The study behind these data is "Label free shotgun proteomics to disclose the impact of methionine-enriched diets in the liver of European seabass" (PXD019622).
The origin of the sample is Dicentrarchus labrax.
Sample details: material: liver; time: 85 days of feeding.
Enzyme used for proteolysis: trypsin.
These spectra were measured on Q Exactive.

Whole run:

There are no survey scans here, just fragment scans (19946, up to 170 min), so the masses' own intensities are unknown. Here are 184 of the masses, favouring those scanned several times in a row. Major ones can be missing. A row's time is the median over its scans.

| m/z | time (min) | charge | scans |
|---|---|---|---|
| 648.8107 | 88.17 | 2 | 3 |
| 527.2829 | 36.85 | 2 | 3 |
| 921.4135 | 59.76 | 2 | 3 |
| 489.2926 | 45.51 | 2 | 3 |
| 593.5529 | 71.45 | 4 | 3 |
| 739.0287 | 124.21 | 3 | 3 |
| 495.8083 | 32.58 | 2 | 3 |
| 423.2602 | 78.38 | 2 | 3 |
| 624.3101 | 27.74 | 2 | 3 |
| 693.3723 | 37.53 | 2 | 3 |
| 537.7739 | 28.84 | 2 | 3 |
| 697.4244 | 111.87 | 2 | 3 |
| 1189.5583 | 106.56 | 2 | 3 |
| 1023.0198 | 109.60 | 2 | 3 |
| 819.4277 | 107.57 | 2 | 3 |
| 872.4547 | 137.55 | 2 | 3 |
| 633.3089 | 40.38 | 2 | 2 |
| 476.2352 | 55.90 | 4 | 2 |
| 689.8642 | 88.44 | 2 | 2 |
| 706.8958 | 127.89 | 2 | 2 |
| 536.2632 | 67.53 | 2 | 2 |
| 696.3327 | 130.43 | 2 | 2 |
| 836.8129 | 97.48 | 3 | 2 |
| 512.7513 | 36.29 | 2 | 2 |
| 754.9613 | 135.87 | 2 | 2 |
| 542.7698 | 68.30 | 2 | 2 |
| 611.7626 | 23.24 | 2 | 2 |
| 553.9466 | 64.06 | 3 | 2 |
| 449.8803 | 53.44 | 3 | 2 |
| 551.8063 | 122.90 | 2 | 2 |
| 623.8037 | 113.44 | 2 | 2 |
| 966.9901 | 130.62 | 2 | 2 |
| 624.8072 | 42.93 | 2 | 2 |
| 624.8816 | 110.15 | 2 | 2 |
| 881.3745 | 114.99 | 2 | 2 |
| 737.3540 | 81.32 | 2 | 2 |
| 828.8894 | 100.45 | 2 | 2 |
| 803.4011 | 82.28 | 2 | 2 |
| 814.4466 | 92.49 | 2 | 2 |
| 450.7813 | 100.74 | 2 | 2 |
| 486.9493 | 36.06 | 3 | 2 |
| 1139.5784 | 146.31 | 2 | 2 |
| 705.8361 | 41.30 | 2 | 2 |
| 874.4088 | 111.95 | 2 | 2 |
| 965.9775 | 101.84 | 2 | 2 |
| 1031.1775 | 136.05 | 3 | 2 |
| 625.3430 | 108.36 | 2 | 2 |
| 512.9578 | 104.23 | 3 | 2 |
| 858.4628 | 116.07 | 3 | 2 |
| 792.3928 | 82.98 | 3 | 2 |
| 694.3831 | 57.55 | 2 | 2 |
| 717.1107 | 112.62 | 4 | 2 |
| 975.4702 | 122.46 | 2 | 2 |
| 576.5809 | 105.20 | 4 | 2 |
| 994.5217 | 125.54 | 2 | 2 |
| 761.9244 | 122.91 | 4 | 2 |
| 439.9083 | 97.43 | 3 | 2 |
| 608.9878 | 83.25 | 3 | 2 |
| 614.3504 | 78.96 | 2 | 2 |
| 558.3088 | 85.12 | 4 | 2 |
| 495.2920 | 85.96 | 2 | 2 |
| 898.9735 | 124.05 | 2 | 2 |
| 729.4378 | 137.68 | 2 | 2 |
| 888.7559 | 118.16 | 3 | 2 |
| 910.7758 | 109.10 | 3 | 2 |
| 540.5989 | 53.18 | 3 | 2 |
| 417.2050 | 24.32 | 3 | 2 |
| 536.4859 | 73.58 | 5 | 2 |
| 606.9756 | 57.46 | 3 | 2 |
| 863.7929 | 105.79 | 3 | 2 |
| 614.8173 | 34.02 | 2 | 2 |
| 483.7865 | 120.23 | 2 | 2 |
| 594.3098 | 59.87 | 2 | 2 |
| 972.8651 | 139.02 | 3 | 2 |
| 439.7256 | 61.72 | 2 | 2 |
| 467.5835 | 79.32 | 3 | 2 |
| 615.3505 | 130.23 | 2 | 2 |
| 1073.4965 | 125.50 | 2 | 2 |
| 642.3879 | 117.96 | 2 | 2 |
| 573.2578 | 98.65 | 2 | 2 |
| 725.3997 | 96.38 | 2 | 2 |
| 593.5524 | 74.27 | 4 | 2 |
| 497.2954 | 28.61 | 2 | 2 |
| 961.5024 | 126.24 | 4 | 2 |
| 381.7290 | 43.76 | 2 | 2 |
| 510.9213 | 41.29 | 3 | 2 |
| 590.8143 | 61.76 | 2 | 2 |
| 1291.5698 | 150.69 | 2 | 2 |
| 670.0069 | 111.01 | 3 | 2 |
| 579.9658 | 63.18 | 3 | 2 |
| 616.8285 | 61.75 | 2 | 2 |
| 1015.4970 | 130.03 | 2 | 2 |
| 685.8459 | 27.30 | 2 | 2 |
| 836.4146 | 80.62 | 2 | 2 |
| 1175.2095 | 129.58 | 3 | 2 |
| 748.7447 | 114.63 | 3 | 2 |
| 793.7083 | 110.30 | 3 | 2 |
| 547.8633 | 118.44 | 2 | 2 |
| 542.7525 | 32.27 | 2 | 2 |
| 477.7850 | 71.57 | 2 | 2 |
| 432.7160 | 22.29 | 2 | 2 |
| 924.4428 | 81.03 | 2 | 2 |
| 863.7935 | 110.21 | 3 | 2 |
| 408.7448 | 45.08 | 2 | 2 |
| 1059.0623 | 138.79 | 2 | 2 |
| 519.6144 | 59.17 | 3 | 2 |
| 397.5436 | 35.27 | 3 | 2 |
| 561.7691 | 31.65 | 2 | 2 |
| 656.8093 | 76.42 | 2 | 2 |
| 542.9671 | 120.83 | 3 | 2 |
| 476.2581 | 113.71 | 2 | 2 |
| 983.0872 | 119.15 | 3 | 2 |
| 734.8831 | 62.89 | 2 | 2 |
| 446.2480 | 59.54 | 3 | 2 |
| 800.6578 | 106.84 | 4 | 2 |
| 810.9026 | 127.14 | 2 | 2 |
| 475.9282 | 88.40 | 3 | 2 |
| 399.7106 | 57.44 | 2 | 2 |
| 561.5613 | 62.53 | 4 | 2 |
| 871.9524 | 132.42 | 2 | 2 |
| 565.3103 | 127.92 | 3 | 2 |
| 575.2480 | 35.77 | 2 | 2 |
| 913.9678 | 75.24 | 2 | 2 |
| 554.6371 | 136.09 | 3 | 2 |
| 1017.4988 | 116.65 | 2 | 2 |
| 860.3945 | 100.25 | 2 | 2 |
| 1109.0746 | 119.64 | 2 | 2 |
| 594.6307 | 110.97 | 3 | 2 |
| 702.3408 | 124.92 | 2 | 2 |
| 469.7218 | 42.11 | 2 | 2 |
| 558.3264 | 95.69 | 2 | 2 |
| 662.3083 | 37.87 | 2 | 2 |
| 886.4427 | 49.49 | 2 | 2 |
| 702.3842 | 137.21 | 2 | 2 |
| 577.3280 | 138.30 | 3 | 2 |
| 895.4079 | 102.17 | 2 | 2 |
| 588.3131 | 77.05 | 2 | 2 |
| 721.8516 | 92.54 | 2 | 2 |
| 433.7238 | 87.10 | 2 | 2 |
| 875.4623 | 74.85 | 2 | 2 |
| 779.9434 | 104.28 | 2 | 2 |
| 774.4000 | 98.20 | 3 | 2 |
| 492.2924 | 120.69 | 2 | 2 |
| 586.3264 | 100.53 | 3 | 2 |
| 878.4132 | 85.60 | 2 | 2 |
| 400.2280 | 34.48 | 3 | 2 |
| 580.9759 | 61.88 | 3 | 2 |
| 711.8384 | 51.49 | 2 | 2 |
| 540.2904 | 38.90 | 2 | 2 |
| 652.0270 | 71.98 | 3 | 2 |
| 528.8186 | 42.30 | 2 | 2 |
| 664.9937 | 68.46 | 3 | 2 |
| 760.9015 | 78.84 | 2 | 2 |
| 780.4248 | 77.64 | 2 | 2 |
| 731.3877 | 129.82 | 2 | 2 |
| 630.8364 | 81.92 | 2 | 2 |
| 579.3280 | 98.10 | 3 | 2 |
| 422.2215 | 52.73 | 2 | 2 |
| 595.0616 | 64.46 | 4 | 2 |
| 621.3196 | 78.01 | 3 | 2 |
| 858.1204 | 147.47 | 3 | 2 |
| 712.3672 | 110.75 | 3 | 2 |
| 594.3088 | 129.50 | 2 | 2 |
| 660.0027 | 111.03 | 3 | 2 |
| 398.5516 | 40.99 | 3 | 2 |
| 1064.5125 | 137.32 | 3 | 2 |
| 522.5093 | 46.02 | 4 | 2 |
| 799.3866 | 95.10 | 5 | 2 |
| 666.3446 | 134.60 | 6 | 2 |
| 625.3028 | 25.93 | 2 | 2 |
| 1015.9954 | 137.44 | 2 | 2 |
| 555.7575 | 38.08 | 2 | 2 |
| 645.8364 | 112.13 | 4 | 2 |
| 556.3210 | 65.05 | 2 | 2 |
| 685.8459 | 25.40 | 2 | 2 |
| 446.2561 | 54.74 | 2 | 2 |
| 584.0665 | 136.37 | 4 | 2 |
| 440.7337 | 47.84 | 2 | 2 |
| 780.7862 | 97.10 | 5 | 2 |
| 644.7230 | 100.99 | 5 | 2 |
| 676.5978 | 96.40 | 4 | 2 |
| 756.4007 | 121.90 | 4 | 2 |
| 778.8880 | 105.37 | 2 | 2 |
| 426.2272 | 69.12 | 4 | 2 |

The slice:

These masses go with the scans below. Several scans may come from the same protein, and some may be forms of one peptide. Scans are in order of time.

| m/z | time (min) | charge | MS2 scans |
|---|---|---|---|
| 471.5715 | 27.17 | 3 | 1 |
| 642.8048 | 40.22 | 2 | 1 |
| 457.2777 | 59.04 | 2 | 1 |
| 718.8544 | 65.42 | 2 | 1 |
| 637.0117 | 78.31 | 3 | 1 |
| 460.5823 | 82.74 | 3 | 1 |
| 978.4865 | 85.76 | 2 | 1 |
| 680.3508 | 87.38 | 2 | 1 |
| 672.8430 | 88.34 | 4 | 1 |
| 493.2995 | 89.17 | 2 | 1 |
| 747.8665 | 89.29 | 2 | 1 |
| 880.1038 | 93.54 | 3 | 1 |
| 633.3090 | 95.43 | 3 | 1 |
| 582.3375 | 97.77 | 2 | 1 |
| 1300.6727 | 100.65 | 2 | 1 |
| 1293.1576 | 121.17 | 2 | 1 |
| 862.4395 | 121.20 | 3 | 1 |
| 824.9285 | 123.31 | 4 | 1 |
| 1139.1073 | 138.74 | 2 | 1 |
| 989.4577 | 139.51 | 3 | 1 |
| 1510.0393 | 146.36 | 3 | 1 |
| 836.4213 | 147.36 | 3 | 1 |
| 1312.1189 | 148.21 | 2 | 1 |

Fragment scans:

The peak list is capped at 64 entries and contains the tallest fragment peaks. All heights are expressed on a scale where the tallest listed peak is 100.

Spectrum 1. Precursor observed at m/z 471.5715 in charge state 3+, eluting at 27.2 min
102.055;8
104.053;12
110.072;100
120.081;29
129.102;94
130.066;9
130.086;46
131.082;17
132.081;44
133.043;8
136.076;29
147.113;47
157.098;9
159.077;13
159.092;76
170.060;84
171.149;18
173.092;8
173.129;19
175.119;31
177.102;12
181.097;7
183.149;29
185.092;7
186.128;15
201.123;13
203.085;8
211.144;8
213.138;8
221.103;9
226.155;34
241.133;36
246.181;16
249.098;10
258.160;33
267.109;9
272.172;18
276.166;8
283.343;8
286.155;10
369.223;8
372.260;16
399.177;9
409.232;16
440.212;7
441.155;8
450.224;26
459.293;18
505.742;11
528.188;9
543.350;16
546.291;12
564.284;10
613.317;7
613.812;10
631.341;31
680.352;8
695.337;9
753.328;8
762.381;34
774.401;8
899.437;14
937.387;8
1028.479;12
Peak labels:
147.11 y1
372.26 y3
459.29 y4
631.34 y6
762.38 y7
899.44 y8
450.22 y8^2
1028.48 y9
564.28 y10^2
613.81 y11^2
286.16 b2
129.10 y1-18
130.09 y1-17
505.74 y9-18^2
258.16 a2
441.16 int HMGD
102.06 Imm-E
104.05 Imm-M
110.07 Imm-H
159.09 Imm-W
Proposed peptide: WVVEHMGDSPKK (prob. 0.99)
Protein: DEP domain-containing protein (zgc:152951, A0A8C4DD34)

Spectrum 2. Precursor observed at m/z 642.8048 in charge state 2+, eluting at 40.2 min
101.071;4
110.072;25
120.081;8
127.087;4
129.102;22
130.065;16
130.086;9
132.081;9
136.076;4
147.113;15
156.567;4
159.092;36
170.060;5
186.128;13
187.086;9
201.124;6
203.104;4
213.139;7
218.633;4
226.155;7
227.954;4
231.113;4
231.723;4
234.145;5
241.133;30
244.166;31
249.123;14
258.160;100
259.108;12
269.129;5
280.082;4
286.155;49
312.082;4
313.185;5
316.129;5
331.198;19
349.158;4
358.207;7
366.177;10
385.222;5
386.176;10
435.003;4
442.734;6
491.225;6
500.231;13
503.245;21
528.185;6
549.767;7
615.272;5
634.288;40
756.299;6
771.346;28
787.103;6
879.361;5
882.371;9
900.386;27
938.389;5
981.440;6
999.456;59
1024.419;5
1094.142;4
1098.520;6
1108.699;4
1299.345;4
Against scan 1, this peptide measures about 128.10 Da lighter. The peaks in common include that scan's b2 and y1. Moved by the same mass: that scan's y3 to 244.17 (y2 here), y4 to 331.20 (y3 here), y6 to 503.25 (y5 here), y7 to 634.29 (y6 here), y8 to 771.35 (y7 here).
Peak labels:
147.11 y1
244.17 y2
331.20 y3
503.25 y5
634.29 y6
771.35 y7
386.18 y7^2
900.39 y8
999.46 y9
500.23 y9^2
1098.52 y10
549.77 y10^2
286.16 b2
385.22 b3
129.10 y1-18
130.09 y1-17
226.16 y2-18
313.19 y3-18
882.37 y8-18
981.44 y9-18
491.23 y9-18^2
258.16 a2
366.18 int VEH
110.07 Imm-H
159.09 Imm-W
Proposed peptide: WVVEHMGDSPK (prob. 0.99)
Protein: DEP domain-containing protein (zgc:152951, A0A8C4DD34)

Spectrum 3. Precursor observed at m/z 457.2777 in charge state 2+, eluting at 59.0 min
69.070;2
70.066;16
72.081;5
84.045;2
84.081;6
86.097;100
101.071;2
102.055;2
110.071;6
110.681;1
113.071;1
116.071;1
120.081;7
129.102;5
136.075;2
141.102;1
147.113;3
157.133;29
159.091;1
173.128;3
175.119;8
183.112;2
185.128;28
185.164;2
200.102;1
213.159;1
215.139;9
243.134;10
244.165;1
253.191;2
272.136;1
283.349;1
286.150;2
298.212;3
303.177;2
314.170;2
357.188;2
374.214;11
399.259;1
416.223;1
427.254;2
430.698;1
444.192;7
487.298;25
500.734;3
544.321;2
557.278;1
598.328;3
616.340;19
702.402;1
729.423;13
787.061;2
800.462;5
Peak labels:
175.12 y1
303.18 y2
374.21 y3
487.30 y4
616.34 y5
729.42 y6
800.46 y7
185.13 b2
298.21 b3
427.25 b4
286.15 y2-17
357.19 y3-17
598.33 y5-18
157.13 a2
399.26 a4
200.10 int AQ
215.14 int LE-28
243.13 int LE
314.17 int ALE
84.05 Imm-E-18
86.10 Imm-L/I
101.07 Imm-Q
102.06 Imm-E
Proposed peptide: LALELAQR (prob. 0.99)
Protein: a variant or close relative of Acyl-CoA dehydrogenase family member 11 (ACAD11, E6ZIY7)

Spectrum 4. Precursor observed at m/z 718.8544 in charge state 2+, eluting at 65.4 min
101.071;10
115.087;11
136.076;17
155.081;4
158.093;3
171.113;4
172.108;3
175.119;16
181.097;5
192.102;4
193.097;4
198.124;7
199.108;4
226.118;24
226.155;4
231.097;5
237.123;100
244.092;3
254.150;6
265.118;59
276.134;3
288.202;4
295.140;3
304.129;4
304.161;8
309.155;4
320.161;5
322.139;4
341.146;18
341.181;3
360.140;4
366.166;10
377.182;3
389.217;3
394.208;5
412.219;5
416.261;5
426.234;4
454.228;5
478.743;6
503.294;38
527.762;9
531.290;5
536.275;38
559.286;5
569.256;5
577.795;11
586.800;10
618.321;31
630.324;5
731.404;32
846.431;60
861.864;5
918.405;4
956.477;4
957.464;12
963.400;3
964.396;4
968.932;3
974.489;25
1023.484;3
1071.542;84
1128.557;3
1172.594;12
Peak labels:
175.12 y1
288.20 y2
416.26 y3
503.29 y4
618.32 y5
731.40 y6
846.43 y7
974.49 y8
1071.54 y9
536.28 y9^2
1172.59 y10
586.80 y10^2
265.12 b2
366.17 b3
158.09 y1-17
956.48 y8-18
957.46 y8-17
478.74 y8-18^2
527.76 y9-17^2
577.80 y10-18^2
237.12 a2
171.11 int TP-28
181.10 int TP-18
198.12 int PQ-28
199.11 int TP
226.12 int PQ
244.09 int QD
341.15 int PQD
454.23 int PQDI
569.26 int PQDID
101.07 Imm-Q
136.08 Imm-Y
Proposed peptide: TYTPQDIDSQLR (prob. 0.99)
Protein: DEP domain-containing protein (zgc:152951, A0A8C4DD34)

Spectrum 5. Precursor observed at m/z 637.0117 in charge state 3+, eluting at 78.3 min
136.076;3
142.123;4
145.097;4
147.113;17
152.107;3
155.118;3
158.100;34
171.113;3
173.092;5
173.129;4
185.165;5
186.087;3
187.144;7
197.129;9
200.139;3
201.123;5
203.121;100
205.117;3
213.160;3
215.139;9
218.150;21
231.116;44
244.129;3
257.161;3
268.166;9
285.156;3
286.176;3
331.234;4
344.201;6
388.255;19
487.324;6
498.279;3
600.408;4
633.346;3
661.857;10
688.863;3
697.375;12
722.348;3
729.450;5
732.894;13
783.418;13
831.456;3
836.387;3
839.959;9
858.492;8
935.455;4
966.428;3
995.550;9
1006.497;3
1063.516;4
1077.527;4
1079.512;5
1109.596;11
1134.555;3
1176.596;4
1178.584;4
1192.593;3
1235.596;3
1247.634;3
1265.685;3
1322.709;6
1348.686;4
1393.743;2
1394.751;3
Peak labels:
147.11 y1
218.15 y2
331.23 y3
388.26 y4
487.32 y5
600.41 y6
729.45 y7
858.49 y8
995.55 y9
498.28 y9^2
1109.60 y10
1265.69 y12
633.35 y12^2
1322.71 y13
661.86 y13^2
1393.74 y14
697.38 y14^2
732.89 y15^2
783.42 y16^2
839.96 y17^2
231.12 b2
344.20 b3
200.14 y2-18
201.12 y2-17
688.86 y14-17^2
203.12 a2
145.10 int TA-28
171.11 int GL
173.09 int TA
185.17 int VL-28
186.09 int AGG
187.14 int LT-28
197.13 int LT-18
213.16 int VL
215.14 int LT
244.13 int TAA
268.17 int LTA-18
285.16 int AGGV
286.18 int LTA
1394.75 y14 iso1
Proposed peptide: MVLTAAGGVNHEELVGLAK (prob. 0.99)
Protein: Mitochondrial-processing peptidase subunit beta (QCR1, E6ZFV8)

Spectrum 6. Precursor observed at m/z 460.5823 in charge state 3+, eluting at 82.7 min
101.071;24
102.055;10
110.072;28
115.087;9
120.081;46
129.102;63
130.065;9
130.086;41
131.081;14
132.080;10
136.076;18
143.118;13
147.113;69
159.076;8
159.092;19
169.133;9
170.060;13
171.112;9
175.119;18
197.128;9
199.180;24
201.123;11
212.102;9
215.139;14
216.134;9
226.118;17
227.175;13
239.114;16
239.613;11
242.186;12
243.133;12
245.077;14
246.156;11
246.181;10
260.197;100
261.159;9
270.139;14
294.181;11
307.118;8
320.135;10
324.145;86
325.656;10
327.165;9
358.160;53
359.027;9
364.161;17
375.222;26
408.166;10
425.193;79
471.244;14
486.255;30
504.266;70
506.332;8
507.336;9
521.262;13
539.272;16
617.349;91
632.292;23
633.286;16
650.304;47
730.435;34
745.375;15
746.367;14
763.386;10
Peak labels:
147.11 y1
260.20 y2
375.22 y3
504.27 y4
617.35 y5
730.44 y6
324.15 b2
425.19 b3
650.30 b5
325.66 b5^2
763.39 b6
129.10 y1-18
130.09 y1-17
242.19 y2-18
486.26 y4-18
632.29 b5-18
745.38 b6-18
746.37 b6-17
199.18 int II-28
215.14 int IE-28
226.12 int PQ
227.18 int II
239.11 int HT
243.13 int IE
245.08 int ED
327.17 int TPQ
358.16 int IED
471.24 int IIED
101.07 Imm-Q
102.06 Imm-E
110.07 Imm-H
159.09 Imm-W
Proposed peptide: WHTPQIIEDLK (prob. 0.99)
Protein: Acyl-CoA dehydrogenase family member 11 (ACAD11, E6ZIY7)

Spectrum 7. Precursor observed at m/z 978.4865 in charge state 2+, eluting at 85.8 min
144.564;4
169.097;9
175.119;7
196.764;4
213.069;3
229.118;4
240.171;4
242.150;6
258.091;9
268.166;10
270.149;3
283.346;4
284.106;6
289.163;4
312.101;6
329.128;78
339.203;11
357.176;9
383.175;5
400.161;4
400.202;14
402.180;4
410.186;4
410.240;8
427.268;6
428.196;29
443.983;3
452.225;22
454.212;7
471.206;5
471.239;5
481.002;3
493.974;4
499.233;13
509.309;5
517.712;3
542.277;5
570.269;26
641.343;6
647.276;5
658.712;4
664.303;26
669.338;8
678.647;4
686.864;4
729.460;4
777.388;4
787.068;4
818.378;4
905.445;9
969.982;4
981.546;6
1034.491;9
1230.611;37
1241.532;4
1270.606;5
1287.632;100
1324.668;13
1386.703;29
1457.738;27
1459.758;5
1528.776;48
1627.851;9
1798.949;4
Peak labels:
175.12 y1
289.16 y2
452.23 y3
664.30 y5
777.39 y6
905.45 y7
1034.49 y8
1230.61 y10
1287.63 y11
1386.70 y12
1457.74 y13
1528.78 y14
1627.85 y15
258.09 b2
329.13 b3
428.20 b4
499.23 b5
570.27 b6
669.34 b7
647.28 y5-17
1270.61 y11-17
410.19 b4-18
400.20 a4
471.24 a5
542.28 a6
641.34 a7
169.10 int PA
229.12 int VE
242.15 int QL
268.17 int PAV
339.20 int QLP
357.18 int VEQ
410.24 int PAVAA
509.31 int PAVAAV
Proposed peptide: C(cam)PAVAAVGPVEQLPDYNR (prob. 0.99)
Protein: Mitochondrial-processing peptidase subunit beta (QCR1, E6ZFV8)

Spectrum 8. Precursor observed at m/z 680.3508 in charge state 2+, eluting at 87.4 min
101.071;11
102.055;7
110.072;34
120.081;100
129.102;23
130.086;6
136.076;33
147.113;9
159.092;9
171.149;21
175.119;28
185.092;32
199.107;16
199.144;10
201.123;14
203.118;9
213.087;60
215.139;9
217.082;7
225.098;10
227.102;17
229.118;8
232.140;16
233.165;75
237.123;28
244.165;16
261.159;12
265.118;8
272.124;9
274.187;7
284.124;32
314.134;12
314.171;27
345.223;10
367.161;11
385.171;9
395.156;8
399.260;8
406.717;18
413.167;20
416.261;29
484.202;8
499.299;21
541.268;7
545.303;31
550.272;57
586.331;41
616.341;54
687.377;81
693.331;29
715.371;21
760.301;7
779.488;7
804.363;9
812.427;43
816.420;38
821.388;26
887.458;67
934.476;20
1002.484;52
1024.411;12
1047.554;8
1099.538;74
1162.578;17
Peak labels:
175.12 y1
232.14 y2
345.22 y3
416.26 y4
545.30 y5
616.34 y6
687.38 y7
816.42 y8
887.46 y9
1002.48 y10
1099.54 y11
550.27 y11^2
261.16 b2
541.27 y11-18^2
233.17 a2
185.09 int PD-28
213.09 int PD
272.12 int AEA
284.12 int PDA
314.17 int EAL
413.17 int PDAE
484.20 int PDAEA
102.06 Imm-E
120.08 Imm-F
Proposed peptide: FLPDAEAAEALGR (prob. 0.99)
Protein: Cullin-9 (LOC127361208, A0A8P4KH06)
Probably co-isolated: TYFSHWSDLSPESPQVR (3+, m/z 679.32): b2 265.12, y2 274.19, y4 499.30, y5 586.33, y6 715.37, y7 812.43, b8 1024.41

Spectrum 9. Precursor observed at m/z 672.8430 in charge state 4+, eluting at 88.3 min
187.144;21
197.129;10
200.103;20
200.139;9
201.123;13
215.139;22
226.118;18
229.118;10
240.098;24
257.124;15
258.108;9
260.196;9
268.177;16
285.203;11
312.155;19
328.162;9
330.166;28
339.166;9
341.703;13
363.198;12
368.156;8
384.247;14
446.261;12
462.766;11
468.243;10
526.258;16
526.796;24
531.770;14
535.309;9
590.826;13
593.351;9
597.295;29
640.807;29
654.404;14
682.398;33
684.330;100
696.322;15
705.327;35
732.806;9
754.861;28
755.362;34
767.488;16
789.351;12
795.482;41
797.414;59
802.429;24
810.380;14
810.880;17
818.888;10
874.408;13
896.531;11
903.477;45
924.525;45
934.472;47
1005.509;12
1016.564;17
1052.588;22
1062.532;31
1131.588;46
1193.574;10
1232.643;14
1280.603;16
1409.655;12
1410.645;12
Peak labels:
363.20 y3
526.26 y4
597.30 y5
684.33 y6
797.41 y7
934.47 y8
1005.51 y9
1062.53 y10
531.77 y10^2
1193.57 y11
1280.60 y12
640.81 y12^2
1409.66 y13
705.33 y13^2
754.86 y14^2
818.89 y15^2
285.20 b2
682.40 b6
341.70 b6^2
795.48 b7
924.53 b8
462.77 b8^2
1052.59 b9
526.80 b9^2
590.83 b10^2
696.32 y13-18^2
810.38 y15-17^2
874.41 y16-17^2
268.18 b2-17
593.35 b5-18
654.40 a6
767.49 a7
896.53 a8
201.12 int LS
226.12 int PQ
229.12 int VE
240.10 int EQ-18
257.12 int QQ
258.11 int EQ
755.36 y14^2 iso1
810.88 y15-17^2 iso1
Proposed peptide: KRPQTALEQQVESMGAHLSAYTSR (prob. 0.99)
Protein: Mitochondrial-processing peptidase subunit beta (QCR1, E6ZFV8)

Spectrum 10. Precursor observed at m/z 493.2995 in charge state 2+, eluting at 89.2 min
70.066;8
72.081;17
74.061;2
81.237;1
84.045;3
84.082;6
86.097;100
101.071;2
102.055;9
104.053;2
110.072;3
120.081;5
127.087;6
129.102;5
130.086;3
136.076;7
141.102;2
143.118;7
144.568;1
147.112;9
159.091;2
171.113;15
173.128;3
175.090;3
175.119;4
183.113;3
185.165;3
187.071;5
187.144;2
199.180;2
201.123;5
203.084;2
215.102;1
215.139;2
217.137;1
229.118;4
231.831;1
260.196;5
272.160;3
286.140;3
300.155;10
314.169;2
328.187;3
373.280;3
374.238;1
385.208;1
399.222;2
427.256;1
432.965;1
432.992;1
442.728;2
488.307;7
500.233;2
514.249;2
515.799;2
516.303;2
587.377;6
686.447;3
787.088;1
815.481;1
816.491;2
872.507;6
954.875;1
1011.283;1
Peak labels:
147.11 y1
260.20 y2
373.28 y3
488.31 y4
587.38 y5
686.45 y6
815.48 y7
872.51 y8
171.11 b2
300.16 b3
399.22 b4
129.10 y1-18
130.09 y1-17
143.12 a2
272.16 a3
187.07 int GE
201.12 int EV-28
215.10 int VD
229.12 int EV
286.14 int GEV
314.17 int VVD
328.19 int EVV
385.21 int GEVV
427.26 int VVDI
72.08 Imm-V
84.05 Imm-E-18
84.08 Imm-K-17
86.10 Imm-L/I
102.06 Imm-E
Proposed peptide: LGEVVDILK (prob. 0.99)
Protein: Cullin-9 (LOC127361208, A0A8P4KH06)

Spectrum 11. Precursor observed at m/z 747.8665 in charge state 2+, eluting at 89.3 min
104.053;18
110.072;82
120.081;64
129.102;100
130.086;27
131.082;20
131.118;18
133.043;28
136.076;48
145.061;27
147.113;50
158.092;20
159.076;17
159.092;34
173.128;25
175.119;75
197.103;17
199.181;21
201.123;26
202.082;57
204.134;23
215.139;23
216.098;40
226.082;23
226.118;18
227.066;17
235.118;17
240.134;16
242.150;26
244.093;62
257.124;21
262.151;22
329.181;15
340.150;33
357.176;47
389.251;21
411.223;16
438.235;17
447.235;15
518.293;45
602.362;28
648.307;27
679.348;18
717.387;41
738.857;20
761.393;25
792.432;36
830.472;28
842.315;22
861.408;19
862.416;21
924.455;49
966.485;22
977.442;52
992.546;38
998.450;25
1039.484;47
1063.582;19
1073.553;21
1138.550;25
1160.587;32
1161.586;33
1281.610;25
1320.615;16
Peak labels:
147.11 y1
447.24 y3
648.31 y5
761.39 y6
924.46 y7
1039.48 y8
1138.55 y9
244.09 b2
357.18 b3
129.10 y1-18
130.09 y1-17
226.08 b2-18
227.07 b2-17
340.15 b3-17
438.24 b4-18
216.10 a2
329.18 a3
738.86 p-18^2
110.07 Imm-H
136.08 Imm-Y
Proposed peptide: QDLVDYINSHYK (prob. 0.99)
Protein: Mitochondrial-processing peptidase subunit beta (QCR1, E6ZFV8)

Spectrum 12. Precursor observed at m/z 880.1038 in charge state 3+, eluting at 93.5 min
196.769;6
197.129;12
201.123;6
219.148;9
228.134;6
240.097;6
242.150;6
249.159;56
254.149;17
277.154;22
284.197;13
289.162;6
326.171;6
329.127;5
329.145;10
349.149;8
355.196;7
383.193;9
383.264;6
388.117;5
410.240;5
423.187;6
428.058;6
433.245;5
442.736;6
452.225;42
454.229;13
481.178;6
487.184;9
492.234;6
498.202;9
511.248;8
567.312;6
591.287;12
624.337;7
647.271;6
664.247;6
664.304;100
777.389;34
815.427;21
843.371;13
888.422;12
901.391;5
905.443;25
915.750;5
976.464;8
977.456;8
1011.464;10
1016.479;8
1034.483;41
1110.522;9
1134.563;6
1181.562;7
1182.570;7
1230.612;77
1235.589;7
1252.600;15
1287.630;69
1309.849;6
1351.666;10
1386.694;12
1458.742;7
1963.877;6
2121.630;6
Compared with scan 7, this peptide measures about 682.33 Da heavier. Recurring here: that scan's y3, y5, y6, y7, y8, y10, y11 and y12. Shifted by that mass: that scan's b3 to 1011.46 (b8 here), b4 to 1110.52 (b9 here), b5 to 1181.56 (b10 here), b6 to 1252.60 (b11 here), b7 to 1351.67 (b12 here).
Peak labels:
289.16 y2
452.23 y3
664.30 y5
777.39 y6
905.44 y7
1034.48 y8
1230.61 y10
1287.63 y11
1386.69 y12
277.15 b2
843.37 b6
1011.46 b8
1110.52 b9
1181.56 b10
591.29 b10^2
1252.60 b11
1351.67 b12
647.27 y5-17
888.42 y7-17
1016.48 y8-18
1235.59 b11-17
249.16 a2
197.13 int PV
228.13 int AVG
242.15 int QL
254.15 int VGP
326.17 int PVE
329.13 int C(cam)PA
383.19 int GPVE
410.24 int PAVAA
454.23 int PVEQ
567.31 int PVEQL
1182.57 b10 iso1
Proposed peptide: YIYDKC(cam)PAVAAVGPVEQLPDYNR (prob. 0.99)
Protein: Mitochondrial-processing peptidase subunit beta (QCR1, E6ZFV8)

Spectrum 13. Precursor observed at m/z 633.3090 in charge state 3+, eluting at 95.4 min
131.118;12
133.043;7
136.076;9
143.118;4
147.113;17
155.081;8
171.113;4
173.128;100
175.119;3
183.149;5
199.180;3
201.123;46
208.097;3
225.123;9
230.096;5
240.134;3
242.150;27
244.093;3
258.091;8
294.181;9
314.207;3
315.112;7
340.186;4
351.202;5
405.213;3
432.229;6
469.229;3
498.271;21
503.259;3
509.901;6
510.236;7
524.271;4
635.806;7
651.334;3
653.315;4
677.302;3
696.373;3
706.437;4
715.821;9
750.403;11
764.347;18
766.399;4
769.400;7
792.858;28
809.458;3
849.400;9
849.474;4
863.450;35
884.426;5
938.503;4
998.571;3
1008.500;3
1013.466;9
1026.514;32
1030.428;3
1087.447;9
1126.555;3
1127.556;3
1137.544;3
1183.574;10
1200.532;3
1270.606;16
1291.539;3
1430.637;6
Peak labels:
147.11 y1
294.18 y2
351.20 y3
498.27 y4
769.40 y6
884.43 y7
1013.47 y8
1126.56 y9
1183.57 y10
1270.61 y11
635.81 y11^2
1430.64 y12
715.82 y12^2
764.35 y13^2
792.86 y14^2
849.40 y15^2
201.12 b2
314.21 b3
173.13 a2
143.12 int LG-28
155.08 int GP
171.11 int LG
230.10 int PC(cam)-28
258.09 int PC(cam)
315.11 int GPC(cam)
133.04 Imm-C(cam)
1127.56 y9 iso1
Proposed peptide: SLLGPC(cam)SGIEDRDFGFK (prob. 0.99)
Protein: Sodium/potassium-transporting ATPase subunit beta (atp1b1b, A0A8C4GJA0)

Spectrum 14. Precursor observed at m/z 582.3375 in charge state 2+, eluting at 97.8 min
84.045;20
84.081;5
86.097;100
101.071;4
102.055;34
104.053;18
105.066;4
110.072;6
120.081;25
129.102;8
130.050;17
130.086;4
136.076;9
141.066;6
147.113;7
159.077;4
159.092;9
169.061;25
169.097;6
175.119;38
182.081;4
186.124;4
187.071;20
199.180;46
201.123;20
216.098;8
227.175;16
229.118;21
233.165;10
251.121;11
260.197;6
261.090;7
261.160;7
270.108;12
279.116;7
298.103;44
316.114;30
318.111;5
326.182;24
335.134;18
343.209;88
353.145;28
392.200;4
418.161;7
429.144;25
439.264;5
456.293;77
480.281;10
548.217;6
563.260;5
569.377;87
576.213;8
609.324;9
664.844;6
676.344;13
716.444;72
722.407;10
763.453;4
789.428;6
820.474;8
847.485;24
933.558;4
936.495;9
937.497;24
Peak labels:
147.11 y1
260.20 y2
480.28 y4
609.32 y5
722.41 y6
937.50 y8
227.18 b2
129.10 y1-18
130.09 y1-17
199.18 a2
84.05 Imm-E-18
84.08 Imm-K-17
86.10 Imm-L/I
101.07 Imm-Q
102.06 Imm-E
136.08 Imm-Y
Proposed peptide: LLSQIEGYLK (prob. 0.99)
Protein: MIF4G domain-containing protein (LOC127374963, A0A8C4EF64)
Probably co-isolated: EGEMFLLPAR (2+, m/z 581.80): y1 175.12, b2 187.07, b3 316.11, y3 343.21, y4 456.29, y5 569.38, y6 716.44, y7 847.49

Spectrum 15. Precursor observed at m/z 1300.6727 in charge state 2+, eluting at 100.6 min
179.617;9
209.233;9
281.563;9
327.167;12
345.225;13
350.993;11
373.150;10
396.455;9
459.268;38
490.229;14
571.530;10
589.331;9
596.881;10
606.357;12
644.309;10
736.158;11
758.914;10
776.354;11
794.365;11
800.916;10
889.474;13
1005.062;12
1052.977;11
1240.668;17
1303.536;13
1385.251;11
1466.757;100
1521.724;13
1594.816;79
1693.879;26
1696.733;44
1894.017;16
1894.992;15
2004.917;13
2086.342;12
Peak labels:
345.23 y3
459.27 y4
889.47 y8
1240.67 y11
1466.76 y13
1594.82 y15
1693.88 y16
1894.02 y18
794.37 b8
327.17 b4-18
490.23 b5-18
776.35 b8-18
Proposed peptide: ASVSYAQSLVGAPETHLTTLDNGLR (prob. 0.90)
Protein: Mitochondrial-processing peptidase subunit beta (QCR1, E6ZFV8)

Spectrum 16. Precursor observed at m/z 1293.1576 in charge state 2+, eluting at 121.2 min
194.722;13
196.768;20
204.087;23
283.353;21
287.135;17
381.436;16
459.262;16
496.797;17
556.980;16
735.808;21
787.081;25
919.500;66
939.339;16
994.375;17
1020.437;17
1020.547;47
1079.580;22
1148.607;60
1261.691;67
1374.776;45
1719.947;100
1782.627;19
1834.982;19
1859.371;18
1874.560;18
Peak labels:
919.50 y8
1020.55 y9
1148.61 y10
1261.69 y11
1374.78 y12
1719.95 y15
287.14 int TGQ
459.26 int PTFL
Proposed peptide: QYSTGQSNPTFLIQTPSNSFVLR (prob. 0.90)
Protein: Acyl-CoA dehydrogenase family member 11 (ACAD11, E6ZIY7)

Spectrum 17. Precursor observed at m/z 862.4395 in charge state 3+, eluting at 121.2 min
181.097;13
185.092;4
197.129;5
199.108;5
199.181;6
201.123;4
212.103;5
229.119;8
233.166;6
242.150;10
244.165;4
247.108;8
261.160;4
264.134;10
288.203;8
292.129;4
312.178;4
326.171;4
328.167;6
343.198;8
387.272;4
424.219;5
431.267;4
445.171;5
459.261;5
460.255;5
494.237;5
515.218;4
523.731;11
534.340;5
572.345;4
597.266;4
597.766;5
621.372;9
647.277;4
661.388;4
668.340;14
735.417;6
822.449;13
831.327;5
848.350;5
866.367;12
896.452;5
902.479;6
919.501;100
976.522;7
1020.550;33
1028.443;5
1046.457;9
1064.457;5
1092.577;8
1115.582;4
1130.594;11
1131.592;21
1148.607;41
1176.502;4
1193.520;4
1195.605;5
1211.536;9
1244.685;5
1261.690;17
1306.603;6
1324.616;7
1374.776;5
Same neutral mass as scan 16, at another charge and at about the same time. The peaks in common include that scan's y8, y9, y10, y11 and y12.
Peak labels:
288.20 y2
387.27 y3
534.34 y4
621.37 y5
735.42 y6
822.45 y7
919.50 y8
460.26 y8^2
1020.55 y9
1148.61 y10
1261.69 y11
1374.78 y12
292.13 b2
866.37 b8
1064.46 b10
1211.54 b11
1324.62 b12
902.48 y8-17
1130.59 y10-18
647.28 b6-18
848.35 b8-18
1046.46 b10-18
1193.52 b11-18
1306.60 b12-18
264.13 a2
181.10 int PT-18
185.09 int PS
199.11 int PT
212.10 int NP
233.17 int FL-28
242.15 int IQ
261.16 int FL
343.20 int IQT
459.26 int PTFL
572.35 int PTFLI
Proposed peptide: QYSTGQSNPTFLIQTPSNSFVLR (prob. 0.99)
Protein: Acyl-CoA dehydrogenase family member 11 (ACAD11, E6ZIY7)

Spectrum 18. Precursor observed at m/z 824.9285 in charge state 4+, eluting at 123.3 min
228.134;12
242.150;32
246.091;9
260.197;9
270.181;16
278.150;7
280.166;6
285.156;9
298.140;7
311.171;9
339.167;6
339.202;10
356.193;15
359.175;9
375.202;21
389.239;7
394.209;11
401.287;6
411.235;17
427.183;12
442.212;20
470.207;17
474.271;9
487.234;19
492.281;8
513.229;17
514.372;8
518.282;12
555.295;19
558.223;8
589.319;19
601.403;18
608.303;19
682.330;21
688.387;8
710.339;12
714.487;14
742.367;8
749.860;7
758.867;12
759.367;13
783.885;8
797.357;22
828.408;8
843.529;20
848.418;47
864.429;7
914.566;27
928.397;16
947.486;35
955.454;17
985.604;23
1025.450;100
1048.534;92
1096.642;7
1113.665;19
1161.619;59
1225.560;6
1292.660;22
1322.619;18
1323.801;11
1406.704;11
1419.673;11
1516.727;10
Peak labels:
401.29 y3
514.37 y4
601.40 y5
714.49 y6
843.53 y7
914.57 y8
985.60 y9
1113.67 y10
1323.80 y12
608.30 b5
742.37 b14^2
828.41 b16^2
1096.64 y10-17
783.89 b15-18^2
Proposed peptide: LLEHDPHSALNAGQTAAC(cam)SPIQAAELSLLLR (prob. 0.90)
Protein: DEP domain-containing protein (zgc:152951, A0A8C4DD34)

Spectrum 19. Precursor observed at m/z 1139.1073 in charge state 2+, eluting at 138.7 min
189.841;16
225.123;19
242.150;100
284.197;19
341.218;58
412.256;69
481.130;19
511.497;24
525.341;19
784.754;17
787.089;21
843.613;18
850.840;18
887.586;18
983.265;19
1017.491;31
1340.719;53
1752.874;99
Peak labels:
1017.49 y9
1340.72 y12
1752.87 y16
242.15 b2
341.22 b3
412.26 b4
525.34 b5
225.12 b2-17
284.20 int VAL
Proposed peptide: LQVALPDAEPLIHFALNC(cam)GAK (prob. 0.90)
Protein: DEP domain-containing protein (zgc:152951, A0A8C4DD34)

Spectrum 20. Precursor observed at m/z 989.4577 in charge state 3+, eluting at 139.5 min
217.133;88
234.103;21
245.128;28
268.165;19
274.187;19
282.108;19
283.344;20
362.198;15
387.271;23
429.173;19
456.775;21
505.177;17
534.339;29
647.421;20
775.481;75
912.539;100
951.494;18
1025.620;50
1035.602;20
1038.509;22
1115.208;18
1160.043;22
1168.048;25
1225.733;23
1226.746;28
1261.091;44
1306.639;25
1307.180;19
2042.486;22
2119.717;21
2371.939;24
Peak labels:
274.19 y2
387.27 y3
534.34 y4
647.42 y5
775.48 y6
912.54 y7
456.78 y7^2
1025.62 y8
1225.73 y10
1038.51 y18^2
1168.05 y21^2
1261.09 y23^2
282.11 b3-17
429.17 b4-17
217.13 int PF-28
245.13 int PF
1226.75 y10 iso1
Proposed peptide: SNPFGESGDSTSEDSEDSILHQLFIVR (prob. 0.90)
Protein: DCC-interacting protein 13-alpha (appl1, A0A8C4DD43)

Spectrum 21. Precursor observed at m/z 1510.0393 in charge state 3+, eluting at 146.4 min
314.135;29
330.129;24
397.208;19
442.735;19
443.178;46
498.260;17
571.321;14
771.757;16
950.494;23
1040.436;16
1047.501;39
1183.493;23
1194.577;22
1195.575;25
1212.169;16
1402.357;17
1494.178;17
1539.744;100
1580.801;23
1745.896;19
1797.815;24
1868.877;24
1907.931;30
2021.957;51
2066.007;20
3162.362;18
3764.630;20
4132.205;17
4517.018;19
Peak labels:
1047.50 y9
1194.58 y10
1539.74 y13
1797.82 y15
1868.88 y16
950.49 b9
1580.80 b14
2021.96 b17
314.14 int DPT
330.13 int EEA
397.21 int EPVA
443.18 int PTDE
1195.58 y10 iso1
Proposed peptide: ISVEEALAHPYLEQYYDPTDEPVAEEPFTFSMELDDLPK (prob. 0.60); alternatively something unlisted (prob. 0.40)
Protein: Mitogen-activated protein kinase (mapk3, A0A8C4IMB3), if the peptide is right

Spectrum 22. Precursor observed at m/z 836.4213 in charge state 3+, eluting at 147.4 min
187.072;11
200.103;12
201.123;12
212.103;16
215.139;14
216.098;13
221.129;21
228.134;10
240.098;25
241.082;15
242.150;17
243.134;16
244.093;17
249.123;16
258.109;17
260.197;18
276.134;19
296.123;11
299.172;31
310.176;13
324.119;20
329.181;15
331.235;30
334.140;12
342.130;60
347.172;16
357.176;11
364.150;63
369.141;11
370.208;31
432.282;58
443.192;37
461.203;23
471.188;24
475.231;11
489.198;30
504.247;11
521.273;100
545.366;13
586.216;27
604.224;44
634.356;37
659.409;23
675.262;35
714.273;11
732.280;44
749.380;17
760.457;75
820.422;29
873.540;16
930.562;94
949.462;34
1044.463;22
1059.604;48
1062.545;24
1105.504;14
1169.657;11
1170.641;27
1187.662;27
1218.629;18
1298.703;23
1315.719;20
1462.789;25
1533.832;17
Peak labels:
310.18 y2
521.27 y4
634.36 y5
749.38 y6
820.42 y7
949.46 y8
475.23 y8^2
1062.55 y9
1218.63 y11
1105.50 b11
504.25 y4-17
258.11 b3-18
Proposed peptide: STSSLESNLEGLAGVLEADLPNYK (prob. 0.90)
Protein: MIF4G domain-containing protein (LOC127374963, A0A8C4EF64)

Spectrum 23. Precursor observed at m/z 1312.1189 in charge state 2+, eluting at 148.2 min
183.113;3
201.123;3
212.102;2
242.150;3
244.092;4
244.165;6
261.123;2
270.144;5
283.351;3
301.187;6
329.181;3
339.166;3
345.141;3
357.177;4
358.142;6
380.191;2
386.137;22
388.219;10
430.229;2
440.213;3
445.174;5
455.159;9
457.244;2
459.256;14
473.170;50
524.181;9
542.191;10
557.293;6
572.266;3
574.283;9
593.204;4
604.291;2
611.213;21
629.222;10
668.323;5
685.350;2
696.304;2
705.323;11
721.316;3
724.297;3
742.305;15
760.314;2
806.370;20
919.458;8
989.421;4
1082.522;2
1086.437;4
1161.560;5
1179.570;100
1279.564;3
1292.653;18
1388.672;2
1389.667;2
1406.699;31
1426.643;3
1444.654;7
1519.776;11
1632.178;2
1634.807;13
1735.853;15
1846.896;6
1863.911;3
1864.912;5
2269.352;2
Peak labels: nothing assigned
Proposed peptide: unassigned

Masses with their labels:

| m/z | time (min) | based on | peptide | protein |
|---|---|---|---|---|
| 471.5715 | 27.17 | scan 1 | WVVEHMGDSPKK | DEP domain-containing protein (A0A8C4DD34) |
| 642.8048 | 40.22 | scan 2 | WVVEHMGDSPK | DEP domain-containing protein (A0A8C4DD34) |
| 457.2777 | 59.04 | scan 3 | LALELAQR | a variant or close relative of ACAD11 |
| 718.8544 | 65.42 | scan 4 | TYTPQDIDSQLR | DEP domain-containing protein (A0A8C4DD34) |
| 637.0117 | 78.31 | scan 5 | MVLTAAGGVNHEELVGLAK | QCR1 |
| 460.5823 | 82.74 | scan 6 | WHTPQIIEDLK | ACAD11 |
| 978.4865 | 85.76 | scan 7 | C(cam)PAVAAVGPVEQLPDYNR | QCR1 |
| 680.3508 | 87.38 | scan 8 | FLPDAEAAEALGR | Cullin-9 (A0A8P4KH06) |
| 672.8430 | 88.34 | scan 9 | KRPQTALEQQVESMGAHLSAYTSR | QCR1 |
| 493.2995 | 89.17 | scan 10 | LGEVVDILK | Cullin-9 (A0A8P4KH06) |
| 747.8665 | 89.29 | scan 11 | QDLVDYINSHYK | QCR1 |
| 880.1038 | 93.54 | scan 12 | YIYDKC(cam)PAVAAVGPVEQLPDYNR | QCR1 |
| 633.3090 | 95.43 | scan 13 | SLLGPC(cam)SGIEDRDFGFK | atp1b1b |
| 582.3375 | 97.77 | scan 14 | LLSQIEGYLK | MIF4G domain-containing protein (A0A8C4EF64) |
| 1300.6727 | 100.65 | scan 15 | ASVSYAQSLVGAPETHLTTLDNGLR | QCR1 |
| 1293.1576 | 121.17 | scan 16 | QYSTGQSNPTFLIQTPSNSFVLR | ACAD11 |
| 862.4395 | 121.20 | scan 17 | QYSTGQSNPTFLIQTPSNSFVLR | ACAD11 |
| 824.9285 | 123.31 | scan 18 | LLEHDPHSALNAGQTAAC(cam)SPIQAAELSLLLR | DEP domain-containing protein (A0A8C4DD34) |
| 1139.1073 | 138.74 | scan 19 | LQVALPDAEPLIHFALNC(cam)GAK | DEP domain-containing protein (A0A8C4DD34) |
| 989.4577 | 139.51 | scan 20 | SNPFGESGDSTSEDSEDSILHQLFIVR | appl1 |
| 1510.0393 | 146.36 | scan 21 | ISVEEALAHPYLEQYYDPTDEPVAEEPFTFSMELDDLPK (uncertain) | mapk3, if the peptide is right |
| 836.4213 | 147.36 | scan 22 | STSSLESNLEGLAGVLEADLPNYK | MIF4G domain-containing protein (A0A8C4EF64) |
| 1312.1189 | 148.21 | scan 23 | no label | - |

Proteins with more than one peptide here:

- Scans 1, 2, 4, 18 and 19: 5 peptides of DEP domain-containing protein (zgc:152951, A0A8C4DD34). These scans cover residues 215-245, 372-392, 399-410 and 455-466 of its 493 residues.
- Scans 3, 6, 16 and 17: 3 peptides of Acyl-CoA dehydrogenase family member 11 (ACAD11, E6ZIY7) or of its close relatives.
- Scans 5, 7, 9, 11, 12 and 15: 6 peptides of Mitochondrial-processing peptidase subunit beta (QCR1, E6ZFV8). These scans cover residues 32-56, 101-124, 212-223, 227-245 and 446-468 of its 478 residues.
- Scans 8 and 10: 2 peptides of Cullin-9 (LOC127361208, A0A8P4KH06). These scans cover residues 804-812 and 1470-1482 of its 2653 residues.
- Scans 14 and 22: 2 peptides of MIF4G domain-containing protein (LOC127374963, A0A8C4EF64). These scans cover residues 57-80 and 210-219 of its 803 residues.